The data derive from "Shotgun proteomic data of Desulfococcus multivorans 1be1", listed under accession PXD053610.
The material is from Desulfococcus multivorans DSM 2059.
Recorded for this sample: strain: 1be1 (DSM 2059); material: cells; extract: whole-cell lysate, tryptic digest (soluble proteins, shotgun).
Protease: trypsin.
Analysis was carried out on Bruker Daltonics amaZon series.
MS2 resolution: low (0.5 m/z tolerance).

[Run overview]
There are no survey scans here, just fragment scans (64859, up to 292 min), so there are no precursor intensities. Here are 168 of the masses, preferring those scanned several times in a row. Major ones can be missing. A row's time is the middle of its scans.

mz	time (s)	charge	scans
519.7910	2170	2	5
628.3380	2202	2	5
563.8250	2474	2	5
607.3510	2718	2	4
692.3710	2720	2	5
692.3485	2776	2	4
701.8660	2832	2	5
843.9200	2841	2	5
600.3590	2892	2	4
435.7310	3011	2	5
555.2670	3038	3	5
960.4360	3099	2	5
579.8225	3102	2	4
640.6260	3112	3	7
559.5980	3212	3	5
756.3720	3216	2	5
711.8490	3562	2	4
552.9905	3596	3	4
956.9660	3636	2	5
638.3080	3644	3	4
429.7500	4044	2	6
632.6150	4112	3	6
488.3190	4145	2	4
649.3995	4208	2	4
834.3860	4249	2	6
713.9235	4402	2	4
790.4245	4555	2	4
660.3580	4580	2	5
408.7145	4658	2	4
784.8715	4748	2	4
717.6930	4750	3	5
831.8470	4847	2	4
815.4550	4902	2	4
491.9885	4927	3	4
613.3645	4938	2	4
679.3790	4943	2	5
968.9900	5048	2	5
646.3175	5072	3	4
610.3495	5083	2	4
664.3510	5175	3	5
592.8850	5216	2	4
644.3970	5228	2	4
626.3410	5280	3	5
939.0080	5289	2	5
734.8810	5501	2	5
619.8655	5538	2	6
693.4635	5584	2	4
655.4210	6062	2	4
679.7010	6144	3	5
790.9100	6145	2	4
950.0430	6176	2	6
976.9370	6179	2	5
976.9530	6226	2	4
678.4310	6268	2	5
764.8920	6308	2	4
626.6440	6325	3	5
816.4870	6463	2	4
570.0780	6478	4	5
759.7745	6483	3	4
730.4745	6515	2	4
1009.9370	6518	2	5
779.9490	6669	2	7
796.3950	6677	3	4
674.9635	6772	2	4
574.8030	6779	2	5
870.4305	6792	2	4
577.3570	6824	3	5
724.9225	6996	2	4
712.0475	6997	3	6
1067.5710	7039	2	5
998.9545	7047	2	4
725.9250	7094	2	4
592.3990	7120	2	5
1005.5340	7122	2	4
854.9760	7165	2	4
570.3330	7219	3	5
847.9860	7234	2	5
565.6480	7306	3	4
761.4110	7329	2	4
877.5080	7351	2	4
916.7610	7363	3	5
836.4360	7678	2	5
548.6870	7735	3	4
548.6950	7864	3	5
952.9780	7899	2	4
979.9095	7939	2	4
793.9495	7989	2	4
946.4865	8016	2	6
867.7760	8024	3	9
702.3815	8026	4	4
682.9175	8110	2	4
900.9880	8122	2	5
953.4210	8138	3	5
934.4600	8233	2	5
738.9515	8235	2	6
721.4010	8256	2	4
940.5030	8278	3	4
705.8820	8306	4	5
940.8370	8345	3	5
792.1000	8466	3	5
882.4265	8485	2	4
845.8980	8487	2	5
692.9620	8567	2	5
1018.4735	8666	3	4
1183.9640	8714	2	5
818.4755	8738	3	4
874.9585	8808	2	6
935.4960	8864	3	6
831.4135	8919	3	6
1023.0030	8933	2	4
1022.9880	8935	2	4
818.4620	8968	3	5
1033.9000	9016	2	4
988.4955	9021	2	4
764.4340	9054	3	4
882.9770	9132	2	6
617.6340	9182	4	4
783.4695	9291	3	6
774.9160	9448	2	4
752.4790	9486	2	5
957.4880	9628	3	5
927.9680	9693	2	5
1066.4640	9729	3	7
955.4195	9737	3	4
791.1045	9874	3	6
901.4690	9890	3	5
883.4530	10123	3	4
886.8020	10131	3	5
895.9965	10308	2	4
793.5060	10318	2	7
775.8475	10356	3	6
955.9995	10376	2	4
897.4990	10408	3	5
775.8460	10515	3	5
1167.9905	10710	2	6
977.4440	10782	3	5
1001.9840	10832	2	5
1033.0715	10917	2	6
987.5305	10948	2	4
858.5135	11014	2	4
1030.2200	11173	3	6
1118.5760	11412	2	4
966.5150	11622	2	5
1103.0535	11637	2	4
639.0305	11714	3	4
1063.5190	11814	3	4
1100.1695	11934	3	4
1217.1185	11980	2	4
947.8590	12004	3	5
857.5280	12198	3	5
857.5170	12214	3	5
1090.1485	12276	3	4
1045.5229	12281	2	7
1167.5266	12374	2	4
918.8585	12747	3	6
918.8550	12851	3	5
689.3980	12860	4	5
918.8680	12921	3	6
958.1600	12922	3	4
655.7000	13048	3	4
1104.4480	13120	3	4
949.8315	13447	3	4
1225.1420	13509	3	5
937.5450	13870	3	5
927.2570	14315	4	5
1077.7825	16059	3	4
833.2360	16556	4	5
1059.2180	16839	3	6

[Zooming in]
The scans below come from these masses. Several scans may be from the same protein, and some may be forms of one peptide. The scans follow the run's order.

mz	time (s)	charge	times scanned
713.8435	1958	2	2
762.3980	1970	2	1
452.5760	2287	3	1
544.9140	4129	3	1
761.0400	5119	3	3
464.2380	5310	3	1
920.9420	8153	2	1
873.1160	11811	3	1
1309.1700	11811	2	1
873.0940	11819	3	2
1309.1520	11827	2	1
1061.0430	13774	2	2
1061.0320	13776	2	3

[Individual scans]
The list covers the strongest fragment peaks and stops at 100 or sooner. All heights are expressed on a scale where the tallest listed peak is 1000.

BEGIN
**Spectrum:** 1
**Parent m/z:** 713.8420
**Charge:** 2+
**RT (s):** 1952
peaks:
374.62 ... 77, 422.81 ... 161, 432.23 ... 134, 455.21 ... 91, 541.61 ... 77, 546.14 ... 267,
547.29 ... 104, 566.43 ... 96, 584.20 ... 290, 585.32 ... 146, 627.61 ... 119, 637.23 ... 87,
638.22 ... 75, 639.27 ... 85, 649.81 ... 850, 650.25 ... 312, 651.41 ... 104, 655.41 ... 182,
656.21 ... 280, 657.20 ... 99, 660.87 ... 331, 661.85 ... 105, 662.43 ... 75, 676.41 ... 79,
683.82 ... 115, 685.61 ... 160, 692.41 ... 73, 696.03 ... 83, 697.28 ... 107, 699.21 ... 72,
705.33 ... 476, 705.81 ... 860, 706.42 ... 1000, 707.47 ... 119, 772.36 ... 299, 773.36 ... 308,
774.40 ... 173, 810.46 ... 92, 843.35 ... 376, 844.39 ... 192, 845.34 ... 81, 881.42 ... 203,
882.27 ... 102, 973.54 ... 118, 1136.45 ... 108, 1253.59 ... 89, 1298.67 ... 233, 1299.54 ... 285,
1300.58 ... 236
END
Possible identities:
  KYYEAPENQER, very high
Fragment ions: 432.23 y3, 455.21 b3, 546.14 y4, 547.29 y4 M+1, 566.43 b4-18, 584.20 b4, 585.32 b4 M+1, 637.23 b5-18, 649.81 y10(2+), 655.41 b5, 705.81 precursor-17(2+), 772.36 y6, 843.35 y7, 844.39 y7 M+1, 881.42 b7, 882.27 b7 M+1, 1298.67 y10

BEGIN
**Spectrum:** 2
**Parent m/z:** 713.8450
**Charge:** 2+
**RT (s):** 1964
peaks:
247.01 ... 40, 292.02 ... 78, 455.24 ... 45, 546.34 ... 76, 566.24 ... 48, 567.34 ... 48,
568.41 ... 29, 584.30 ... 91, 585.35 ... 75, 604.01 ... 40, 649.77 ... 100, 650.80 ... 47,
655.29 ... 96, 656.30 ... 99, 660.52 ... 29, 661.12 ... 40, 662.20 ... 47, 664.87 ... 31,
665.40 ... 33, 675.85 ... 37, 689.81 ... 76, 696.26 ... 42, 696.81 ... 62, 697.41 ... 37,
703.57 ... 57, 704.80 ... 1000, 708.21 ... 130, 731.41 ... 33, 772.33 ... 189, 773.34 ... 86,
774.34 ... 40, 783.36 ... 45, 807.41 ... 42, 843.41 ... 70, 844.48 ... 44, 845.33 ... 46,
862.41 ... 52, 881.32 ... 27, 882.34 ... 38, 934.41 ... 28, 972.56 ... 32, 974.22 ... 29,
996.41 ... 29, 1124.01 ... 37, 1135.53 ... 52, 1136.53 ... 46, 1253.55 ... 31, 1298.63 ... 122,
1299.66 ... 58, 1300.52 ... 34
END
The same precursor as scan 1 and at about the same time. Recurring here: scan 1's b4, b5, b7, y4, y6, y7, y10 and y10(2+).
Possible identities:
  KYYEAPENQER, very high
Fragment ions: 455.24 b3, 546.34 y4, 566.24 b4-18, 584.30 b4, 649.77 y10(2+), 655.29 b5, 704.80 precursor-18(2+), 772.33 y6, 773.34 y6 M+1, 843.41 y7, 844.48 y7 M+1, 881.32 b7, 972.56 y8, 1135.53 y9, 1136.53 y9 M+1, 1298.63 y10, 1299.66 y10 M+1

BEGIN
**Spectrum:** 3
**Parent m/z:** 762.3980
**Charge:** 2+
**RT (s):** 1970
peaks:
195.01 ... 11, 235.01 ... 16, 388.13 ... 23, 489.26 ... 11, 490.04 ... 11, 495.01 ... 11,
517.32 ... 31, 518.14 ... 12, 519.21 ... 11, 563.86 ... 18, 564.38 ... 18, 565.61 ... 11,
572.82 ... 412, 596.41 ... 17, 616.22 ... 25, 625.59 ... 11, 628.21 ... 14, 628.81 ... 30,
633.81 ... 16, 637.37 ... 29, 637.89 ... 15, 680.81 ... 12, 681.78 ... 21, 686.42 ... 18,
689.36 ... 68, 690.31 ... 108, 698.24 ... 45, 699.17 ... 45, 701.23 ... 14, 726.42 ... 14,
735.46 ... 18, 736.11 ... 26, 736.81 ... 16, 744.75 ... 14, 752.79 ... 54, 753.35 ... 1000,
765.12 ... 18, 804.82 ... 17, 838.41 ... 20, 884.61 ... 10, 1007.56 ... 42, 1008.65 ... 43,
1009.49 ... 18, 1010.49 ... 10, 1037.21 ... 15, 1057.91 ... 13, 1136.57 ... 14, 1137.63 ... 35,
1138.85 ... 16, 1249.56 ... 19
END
Possible identities:
  YSEHPSHQAVLQK, very high
Fragment ions: 388.13 y3, 517.32 b4, 518.14 b4 M+1, 572.82 y10(2+), 637.37 y11(2+), 689.36 b12(2+), 753.35 precursor-18(2+), 1007.56 y9

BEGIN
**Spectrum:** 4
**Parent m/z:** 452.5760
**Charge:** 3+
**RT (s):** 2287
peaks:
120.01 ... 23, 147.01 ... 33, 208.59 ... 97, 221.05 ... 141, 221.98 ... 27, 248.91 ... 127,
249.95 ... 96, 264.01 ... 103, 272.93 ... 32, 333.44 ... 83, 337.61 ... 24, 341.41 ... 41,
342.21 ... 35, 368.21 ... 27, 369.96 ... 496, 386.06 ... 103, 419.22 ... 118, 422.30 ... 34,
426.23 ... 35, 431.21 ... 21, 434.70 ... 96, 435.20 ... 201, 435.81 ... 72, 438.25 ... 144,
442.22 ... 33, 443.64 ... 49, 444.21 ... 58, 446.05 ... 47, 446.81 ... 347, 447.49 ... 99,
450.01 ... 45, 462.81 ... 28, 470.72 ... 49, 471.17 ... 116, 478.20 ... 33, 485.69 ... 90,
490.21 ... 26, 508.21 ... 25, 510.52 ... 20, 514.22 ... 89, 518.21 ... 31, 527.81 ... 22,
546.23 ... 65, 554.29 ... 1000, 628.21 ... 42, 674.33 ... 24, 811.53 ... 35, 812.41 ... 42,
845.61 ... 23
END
Possible identities:
  TFHQPAEEIRK, very high
Fragment ions: 120.01 imm F, 147.01 y1, 208.59 y3(2+), 221.05 a2, 248.91 b2, 337.61 y5(2+), 369.96 y9(3+), 386.06 b3, 419.22 y10(3+), 446.81 precursor-18(3+), 471.17 b8(2+), 485.69 y8(2+), 514.22 b4, 554.29 y9(2+), 674.33 y5

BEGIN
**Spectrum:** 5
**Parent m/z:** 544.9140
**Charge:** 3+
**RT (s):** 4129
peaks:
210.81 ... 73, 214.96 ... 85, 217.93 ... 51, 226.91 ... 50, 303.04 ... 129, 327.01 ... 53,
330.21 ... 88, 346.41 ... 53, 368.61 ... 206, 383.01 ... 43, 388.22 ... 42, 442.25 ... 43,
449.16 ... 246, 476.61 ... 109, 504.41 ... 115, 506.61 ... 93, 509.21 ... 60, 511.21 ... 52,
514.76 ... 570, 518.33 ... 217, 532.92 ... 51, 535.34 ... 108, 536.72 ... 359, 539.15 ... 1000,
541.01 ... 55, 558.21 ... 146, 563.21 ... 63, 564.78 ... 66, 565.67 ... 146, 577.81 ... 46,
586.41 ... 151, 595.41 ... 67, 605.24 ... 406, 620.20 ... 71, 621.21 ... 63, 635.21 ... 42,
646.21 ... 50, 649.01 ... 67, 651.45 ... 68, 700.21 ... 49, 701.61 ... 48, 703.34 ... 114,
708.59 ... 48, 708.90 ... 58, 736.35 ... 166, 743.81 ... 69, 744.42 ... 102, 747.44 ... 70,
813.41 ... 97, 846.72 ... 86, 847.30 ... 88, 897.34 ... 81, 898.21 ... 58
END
Possible identities:
  DTDRDFFMSGQDAK, very high
Fragment ions: 368.61 y7(2+), 442.25 y8(2+), 449.16 b7(2+), 514.76 b8(2+), 518.33 y5, 539.15 precursor-18(3+), 558.21 b9(2+), 605.24 y6, 736.35 y7, 743.81 b13(2+), 897.34 b7, 898.21 b7 M+1

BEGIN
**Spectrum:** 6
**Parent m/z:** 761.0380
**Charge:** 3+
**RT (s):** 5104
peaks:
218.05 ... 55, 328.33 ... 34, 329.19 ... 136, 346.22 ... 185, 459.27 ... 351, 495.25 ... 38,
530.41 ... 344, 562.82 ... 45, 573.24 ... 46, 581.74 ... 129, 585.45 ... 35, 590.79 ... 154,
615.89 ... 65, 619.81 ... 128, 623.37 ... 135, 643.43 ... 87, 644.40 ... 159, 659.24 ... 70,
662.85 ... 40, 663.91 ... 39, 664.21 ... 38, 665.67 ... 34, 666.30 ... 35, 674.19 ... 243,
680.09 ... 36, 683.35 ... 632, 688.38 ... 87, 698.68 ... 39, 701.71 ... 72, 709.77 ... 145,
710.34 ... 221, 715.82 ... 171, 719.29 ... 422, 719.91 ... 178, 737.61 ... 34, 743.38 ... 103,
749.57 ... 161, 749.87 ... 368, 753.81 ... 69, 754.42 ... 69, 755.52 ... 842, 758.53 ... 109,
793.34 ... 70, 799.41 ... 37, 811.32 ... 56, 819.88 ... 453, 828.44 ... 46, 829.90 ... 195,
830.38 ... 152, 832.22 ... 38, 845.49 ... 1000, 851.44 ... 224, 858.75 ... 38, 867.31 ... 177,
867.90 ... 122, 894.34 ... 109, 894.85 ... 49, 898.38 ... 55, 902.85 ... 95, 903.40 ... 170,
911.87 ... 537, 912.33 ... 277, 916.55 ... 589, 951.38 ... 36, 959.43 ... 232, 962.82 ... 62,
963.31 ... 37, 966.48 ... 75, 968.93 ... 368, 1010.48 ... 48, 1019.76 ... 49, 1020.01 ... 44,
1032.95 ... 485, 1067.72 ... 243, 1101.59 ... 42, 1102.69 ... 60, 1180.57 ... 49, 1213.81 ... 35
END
Possible identities:
  IMIHQPMGGSQGQASDIAIQAK, very high
Fragment ions: 218.05 y2, 329.19 y3-17, 346.22 y3, 459.27 y4, 495.25 b4, 530.41 y5, 581.74 b11-18(2+), 590.79 b11(2+), 623.37 b5, 643.43 y6, 683.35 b13(2+), 709.77 b14-18(2+), 715.82 y15(2+), 719.29 b14(2+), 758.53 y7, 819.88 b16(2+), 828.44 y8-17, 829.90 y17(2+), 845.49 y8, 851.44 b7, 867.90 b17-17(2+) or b17-18(2+), 894.34 y18(2+), 902.85 b18-18(2+), 911.87 b18(2+), 916.55 y9, 959.43 b19-18(2+), 968.93 b19(2+), 1032.95 b20(2+), 1101.59 y11, 1180.57 b11

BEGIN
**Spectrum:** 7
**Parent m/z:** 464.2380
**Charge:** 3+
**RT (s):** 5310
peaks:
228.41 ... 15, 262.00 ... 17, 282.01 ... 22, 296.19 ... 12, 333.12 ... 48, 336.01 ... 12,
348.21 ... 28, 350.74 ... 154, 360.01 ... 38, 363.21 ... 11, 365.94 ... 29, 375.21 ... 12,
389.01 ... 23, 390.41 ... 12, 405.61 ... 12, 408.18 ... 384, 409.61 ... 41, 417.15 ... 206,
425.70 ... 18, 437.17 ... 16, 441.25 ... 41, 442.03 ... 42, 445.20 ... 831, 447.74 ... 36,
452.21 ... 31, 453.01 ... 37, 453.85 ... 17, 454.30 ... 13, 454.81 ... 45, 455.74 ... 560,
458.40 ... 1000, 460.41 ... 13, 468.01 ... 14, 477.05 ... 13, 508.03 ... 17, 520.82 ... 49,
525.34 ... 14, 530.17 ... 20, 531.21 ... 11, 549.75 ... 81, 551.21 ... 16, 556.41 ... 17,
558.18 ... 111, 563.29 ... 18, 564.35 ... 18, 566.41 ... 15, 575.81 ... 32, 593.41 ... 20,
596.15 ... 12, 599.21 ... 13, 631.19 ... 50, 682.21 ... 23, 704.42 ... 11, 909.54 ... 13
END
Possible identities:
  EYGIIDHVMASR, very high
Fragment ions: 333.12 y3, 350.74 y6(2+), 408.18 y7(2+), 445.20 b4-18, 458.40 precursor-18(3+), 520.82 b9-18(2+), 549.75 y10(2+), 558.18 b5-18, 631.19 y11(2+)

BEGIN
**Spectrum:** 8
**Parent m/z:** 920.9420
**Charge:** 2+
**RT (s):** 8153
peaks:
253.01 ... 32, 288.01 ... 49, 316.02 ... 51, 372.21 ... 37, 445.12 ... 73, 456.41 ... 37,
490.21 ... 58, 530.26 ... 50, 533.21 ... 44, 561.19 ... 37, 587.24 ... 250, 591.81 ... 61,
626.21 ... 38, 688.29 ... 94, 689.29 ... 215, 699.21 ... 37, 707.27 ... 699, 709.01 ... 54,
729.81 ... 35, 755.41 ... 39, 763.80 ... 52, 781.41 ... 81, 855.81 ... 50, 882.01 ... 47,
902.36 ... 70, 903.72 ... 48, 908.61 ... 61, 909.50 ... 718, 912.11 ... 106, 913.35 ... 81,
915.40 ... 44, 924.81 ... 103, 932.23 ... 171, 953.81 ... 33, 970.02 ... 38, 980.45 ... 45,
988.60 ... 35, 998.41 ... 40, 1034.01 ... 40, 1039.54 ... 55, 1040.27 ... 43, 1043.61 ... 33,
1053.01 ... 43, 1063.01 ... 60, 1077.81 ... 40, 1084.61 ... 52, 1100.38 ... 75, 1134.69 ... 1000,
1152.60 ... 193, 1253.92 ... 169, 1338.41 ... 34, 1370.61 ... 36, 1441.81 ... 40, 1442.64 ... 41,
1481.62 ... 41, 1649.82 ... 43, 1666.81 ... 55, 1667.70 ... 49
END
Possible identities:
  WEEFDPGAPGPGEALLR, very high
Fragment ions: 316.02 b2, 445.12 b3, 689.29 b5-18, 707.27 b5, 755.41 y7, 909.50 y9, 912.11 precursor-18(2+), 932.23 b8, 980.45 y10, 1134.69 y12, 1666.81 b16, 1667.70 b16 M+1

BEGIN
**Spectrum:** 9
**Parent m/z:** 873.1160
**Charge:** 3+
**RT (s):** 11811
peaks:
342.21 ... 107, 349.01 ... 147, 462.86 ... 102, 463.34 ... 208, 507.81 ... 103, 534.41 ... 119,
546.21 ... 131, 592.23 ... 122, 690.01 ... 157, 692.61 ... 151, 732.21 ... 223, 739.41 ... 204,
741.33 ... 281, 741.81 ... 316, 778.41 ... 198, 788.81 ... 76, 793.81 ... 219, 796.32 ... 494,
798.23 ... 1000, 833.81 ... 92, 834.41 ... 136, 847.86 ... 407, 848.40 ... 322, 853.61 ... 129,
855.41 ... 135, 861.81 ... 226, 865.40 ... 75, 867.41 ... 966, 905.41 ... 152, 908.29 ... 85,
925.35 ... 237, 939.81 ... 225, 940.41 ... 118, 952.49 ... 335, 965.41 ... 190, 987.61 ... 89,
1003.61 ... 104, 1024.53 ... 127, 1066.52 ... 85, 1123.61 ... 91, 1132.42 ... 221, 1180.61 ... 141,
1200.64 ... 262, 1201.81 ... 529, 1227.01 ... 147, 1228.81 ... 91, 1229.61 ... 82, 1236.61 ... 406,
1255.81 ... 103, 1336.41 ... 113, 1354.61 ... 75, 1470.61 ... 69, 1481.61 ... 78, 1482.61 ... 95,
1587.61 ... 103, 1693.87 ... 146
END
Possible identities:
  IIEQEPLELSEAELVQGFENMAK, high
Fragment ions: 349.01 y3, 462.86 y8(2+), 463.34 y4, 592.23 y5, 739.41 y6, 741.81 b13(2+), 778.41 y7-18, 788.81 b14-18(2+), 796.32 y7, 798.23 b14(2+), 833.81 y15(2+), 847.86 b15(2+), 867.41 precursor-18(3+), 939.81 b17(2+), 952.49 b8, 1200.64 b21(2+), 1227.01 b22-18(2+), 1336.41 y12, 1481.61 b13, 1693.87 b15

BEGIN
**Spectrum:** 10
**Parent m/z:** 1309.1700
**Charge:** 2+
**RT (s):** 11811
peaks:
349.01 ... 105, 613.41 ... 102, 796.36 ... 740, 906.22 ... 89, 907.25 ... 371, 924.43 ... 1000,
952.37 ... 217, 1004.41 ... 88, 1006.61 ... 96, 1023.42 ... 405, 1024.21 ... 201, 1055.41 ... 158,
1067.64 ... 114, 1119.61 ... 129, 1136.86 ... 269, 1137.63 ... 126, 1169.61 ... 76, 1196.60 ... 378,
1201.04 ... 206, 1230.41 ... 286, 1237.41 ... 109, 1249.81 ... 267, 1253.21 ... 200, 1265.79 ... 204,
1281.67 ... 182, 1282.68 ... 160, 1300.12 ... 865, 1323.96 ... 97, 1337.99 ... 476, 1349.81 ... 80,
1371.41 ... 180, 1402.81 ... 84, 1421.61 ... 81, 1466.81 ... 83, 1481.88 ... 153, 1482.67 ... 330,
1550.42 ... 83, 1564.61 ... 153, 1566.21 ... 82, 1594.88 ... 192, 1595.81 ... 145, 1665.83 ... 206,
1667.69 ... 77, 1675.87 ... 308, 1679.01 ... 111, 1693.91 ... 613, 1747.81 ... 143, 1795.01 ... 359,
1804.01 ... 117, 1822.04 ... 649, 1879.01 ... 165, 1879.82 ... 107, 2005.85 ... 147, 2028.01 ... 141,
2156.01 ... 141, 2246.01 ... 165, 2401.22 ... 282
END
Same neutral mass as scan 9, at another charge and at about the same time. Recurring here: scan 9's b8, b13, b15, y3 and y7.
Possible identities:
  IIEQEPLELSEAELVQGFENMAK, very high
Fragment ions: 349.01 y3, 613.41 b5, 796.36 y7, 924.43 y8, 952.37 b8, 1006.61 y9-17, 1023.42 y9, 1067.64 y19(2+), 1119.61 y10-17, 1136.86 y10, 1265.79 y11, 1281.67 b11, 1282.68 b11 M+1, 1300.12 precursor-18(2+), 1481.88 b13, 1594.88 b14, 1595.81 b14 M+1, 1665.83 y15, 1675.87 b15-18, 1693.91 b15, 1795.01 y16, 1804.01 b16-18, 1822.04 b16, 1879.01 b17, 1879.82 b17 M+1

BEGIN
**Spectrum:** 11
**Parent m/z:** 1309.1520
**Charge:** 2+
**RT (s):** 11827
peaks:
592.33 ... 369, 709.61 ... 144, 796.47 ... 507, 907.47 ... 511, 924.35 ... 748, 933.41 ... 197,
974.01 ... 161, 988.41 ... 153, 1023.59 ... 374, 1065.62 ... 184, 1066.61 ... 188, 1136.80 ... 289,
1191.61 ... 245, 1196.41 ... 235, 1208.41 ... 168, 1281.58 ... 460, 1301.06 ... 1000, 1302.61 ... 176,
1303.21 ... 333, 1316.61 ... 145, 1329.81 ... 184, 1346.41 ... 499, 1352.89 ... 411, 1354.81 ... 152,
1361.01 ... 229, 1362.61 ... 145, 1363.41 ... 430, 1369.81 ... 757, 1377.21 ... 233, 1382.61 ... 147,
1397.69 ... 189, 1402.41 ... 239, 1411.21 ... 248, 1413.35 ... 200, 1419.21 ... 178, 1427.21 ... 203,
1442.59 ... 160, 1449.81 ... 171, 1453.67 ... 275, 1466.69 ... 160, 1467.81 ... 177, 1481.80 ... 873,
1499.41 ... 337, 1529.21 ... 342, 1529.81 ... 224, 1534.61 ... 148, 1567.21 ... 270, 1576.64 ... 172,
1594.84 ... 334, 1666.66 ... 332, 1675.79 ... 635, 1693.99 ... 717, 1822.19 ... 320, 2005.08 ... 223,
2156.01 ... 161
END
The same precursor as scan 10 and at about the same time. The peaks in common include scan 10's b13, b14, b15, b16, y7, y8, y9 and y10.
Possible identities:
  IIEQEPLELSEAELVQGFENMAK, high
Fragment ions: 592.33 y5, 796.47 y7, 907.47 y8-17, 924.35 y8, 1023.59 y9, 1065.62 b9, 1136.80 y10, 1196.41 y21(2+), 1281.58 b11, 1301.06 precursor-17(2+), 1352.89 b12, 1481.80 b13, 1594.84 b14, 1693.99 b15, 1822.19 b16, 2005.08 y18

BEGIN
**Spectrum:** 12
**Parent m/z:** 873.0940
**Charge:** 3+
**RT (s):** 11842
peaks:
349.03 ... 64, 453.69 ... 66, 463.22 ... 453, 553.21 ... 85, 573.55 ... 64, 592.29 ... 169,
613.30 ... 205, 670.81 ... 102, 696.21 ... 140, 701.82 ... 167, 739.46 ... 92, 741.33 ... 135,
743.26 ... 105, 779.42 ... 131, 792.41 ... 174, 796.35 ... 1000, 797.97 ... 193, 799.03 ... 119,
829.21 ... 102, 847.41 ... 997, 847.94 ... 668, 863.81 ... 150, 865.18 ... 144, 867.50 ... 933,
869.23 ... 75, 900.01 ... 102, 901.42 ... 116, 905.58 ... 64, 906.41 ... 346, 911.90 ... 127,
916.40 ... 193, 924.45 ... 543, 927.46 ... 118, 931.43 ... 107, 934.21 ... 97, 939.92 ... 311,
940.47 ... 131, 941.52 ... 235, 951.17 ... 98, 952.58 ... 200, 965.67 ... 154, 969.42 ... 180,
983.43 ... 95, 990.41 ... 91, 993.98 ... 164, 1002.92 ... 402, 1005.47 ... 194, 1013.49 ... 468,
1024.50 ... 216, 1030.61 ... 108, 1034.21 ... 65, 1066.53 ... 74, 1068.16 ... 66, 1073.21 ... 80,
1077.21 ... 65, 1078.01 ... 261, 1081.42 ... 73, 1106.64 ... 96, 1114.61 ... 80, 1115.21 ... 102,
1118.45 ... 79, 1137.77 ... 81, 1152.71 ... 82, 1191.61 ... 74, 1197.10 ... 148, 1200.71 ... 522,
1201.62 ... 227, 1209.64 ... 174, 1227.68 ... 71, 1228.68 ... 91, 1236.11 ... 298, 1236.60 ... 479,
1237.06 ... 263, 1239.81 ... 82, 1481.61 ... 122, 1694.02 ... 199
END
The same neutral mass as scan 11, in a different charge state and at about the same time. The peaks in common include that scan's b13, b15, y5, y7 and y8.
Possible identities:
  IIEQEPLELSEAELVQGFENMAK, high
Fragment ions: 453.69 y8-18(2+), 463.22 y4, 592.29 y5, 613.30 b5, 739.46 y6, 741.33 b13(2+), 779.42 y7-17, 796.35 y7, 797.97 b14(2+), 847.41 b15(2+), 867.50 precursor-18(3+), 906.41 y8-18, 911.90 b16(2+), 924.45 y8, 939.92 b17(2+), 952.58 b8, 993.98 y18-18(2+), 1002.92 y18(2+), 1005.47 y9-18, 1013.49 b18(2+), 1078.01 b19(2+), 1118.45 y10-18, 1152.71 b10, 1191.61 b21-18(2+), 1200.71 b21(2+), 1236.60 b22(2+), 1481.61 b13, 1694.02 b15

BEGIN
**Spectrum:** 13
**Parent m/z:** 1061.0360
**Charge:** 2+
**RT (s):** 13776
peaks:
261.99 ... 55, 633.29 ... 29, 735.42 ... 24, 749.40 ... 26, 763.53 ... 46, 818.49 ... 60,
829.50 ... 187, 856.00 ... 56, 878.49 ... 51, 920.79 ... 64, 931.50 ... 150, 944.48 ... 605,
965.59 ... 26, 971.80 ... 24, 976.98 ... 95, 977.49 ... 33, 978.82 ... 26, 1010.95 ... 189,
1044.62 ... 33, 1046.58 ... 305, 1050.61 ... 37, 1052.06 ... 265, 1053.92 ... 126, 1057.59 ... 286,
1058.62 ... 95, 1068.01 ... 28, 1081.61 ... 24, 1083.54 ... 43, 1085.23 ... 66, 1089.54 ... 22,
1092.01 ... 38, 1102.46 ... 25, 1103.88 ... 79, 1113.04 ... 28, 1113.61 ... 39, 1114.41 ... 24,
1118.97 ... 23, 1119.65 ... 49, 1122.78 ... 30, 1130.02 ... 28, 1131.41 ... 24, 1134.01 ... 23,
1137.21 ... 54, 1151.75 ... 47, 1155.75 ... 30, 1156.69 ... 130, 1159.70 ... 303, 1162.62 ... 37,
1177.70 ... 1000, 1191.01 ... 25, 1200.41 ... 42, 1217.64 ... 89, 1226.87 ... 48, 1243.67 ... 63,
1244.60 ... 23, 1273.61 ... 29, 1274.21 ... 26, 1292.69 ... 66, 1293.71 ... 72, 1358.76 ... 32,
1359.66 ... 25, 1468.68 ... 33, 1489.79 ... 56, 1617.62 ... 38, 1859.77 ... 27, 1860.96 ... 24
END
Possible identities:
  EFFLLIDSVIDPVEELSR, very high
Fragment ions: 633.29 y5, 735.42 a6, 763.53 b6, 829.50 y7, 878.49 b7, 944.48 y8, 965.59 b8, 1046.58 b9-18, 1052.06 precursor-18(2+), 1057.59 y9, 1058.62 y9 M+1, 1156.69 y10, 1159.70 b10-18, 1177.70 b10, 1243.67 y11, 1244.60 y11 M+1, 1292.69 b11, 1358.76 y12, 1359.66 y12 M+1

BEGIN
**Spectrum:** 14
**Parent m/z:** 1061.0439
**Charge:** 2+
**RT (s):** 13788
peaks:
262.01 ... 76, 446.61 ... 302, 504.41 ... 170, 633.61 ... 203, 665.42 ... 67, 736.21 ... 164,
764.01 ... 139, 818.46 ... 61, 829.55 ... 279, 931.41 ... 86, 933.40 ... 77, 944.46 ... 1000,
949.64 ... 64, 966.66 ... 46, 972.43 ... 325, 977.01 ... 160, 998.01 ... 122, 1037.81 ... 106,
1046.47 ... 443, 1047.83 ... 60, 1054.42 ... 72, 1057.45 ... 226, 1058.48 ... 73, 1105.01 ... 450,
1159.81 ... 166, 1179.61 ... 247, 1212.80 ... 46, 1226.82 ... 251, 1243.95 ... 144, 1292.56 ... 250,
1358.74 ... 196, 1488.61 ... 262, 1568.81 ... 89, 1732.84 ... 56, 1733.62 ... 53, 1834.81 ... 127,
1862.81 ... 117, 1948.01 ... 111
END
The same precursor as scan 13 and at about the same time. Recurring here: that scan's b11, y5, y7, y8, y9, y11 and y12.
Possible identities:
  EFFLLIDSVIDPVEELSR, very high
Fragment ions: 262.01 y2, 504.41 y4, 633.61 y5, 829.55 y7, 944.46 y8, 1046.47 b9-18, 1057.45 y9, 1058.48 y9 M+1, 1159.81 b10-18, 1226.82 y11-17, 1243.95 y11, 1292.56 b11, 1358.74 y12, 1488.61 b13

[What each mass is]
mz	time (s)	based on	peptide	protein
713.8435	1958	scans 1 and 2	KYYEAPENQER	tig
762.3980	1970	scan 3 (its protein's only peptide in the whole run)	YSEHPSHQAVLQK	Stress responsive alpha-beta barrel domain-containing protein (S7TVQ1) (rests on one peptide)
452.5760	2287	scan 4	TFHQPAEEIRK	tig
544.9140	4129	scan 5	DTDRDFFMSGQDAK	clpP
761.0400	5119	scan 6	IMIHQPMGGSQGQASDIAIQAK	clpP
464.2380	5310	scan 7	EYGIIDHVMASR	clpP
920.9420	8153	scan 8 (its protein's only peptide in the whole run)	WEEFDPGAPGPGEALLR	Alcohol dehydrogenase zinc-binding domain protein (S7TLJ8) (rests on one peptide)
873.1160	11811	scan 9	IIEQEPLELSEAELVQGFENMAK	tig
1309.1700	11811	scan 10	IIEQEPLELSEAELVQGFENMAK	tig
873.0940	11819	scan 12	IIEQEPLELSEAELVQGFENMAK	tig
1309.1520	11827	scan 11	IIEQEPLELSEAELVQGFENMAK	tig
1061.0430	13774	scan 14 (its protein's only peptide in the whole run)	EFFLLIDSVIDPVEELSR	Phosphate transport regulator (S7TXM5) (rests on one peptide)
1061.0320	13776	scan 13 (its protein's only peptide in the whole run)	EFFLLIDSVIDPVEELSR	Phosphate transport regulator (S7TXM5) (rests on one peptide)

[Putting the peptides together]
- Scans 1, 2, 4, 9, 10, 11 and 12: 3 peptides of Trigger factor (tig, S7UND9). These scans cover residues 362-405 of its 443 residues.
- Scans 5, 6 and 7: 3 peptides of ATP-dependent Clp protease proteolytic subunit (clpP, S7TFZ6). These scans cover residues 120-141 and 168-193 of its 204 residues.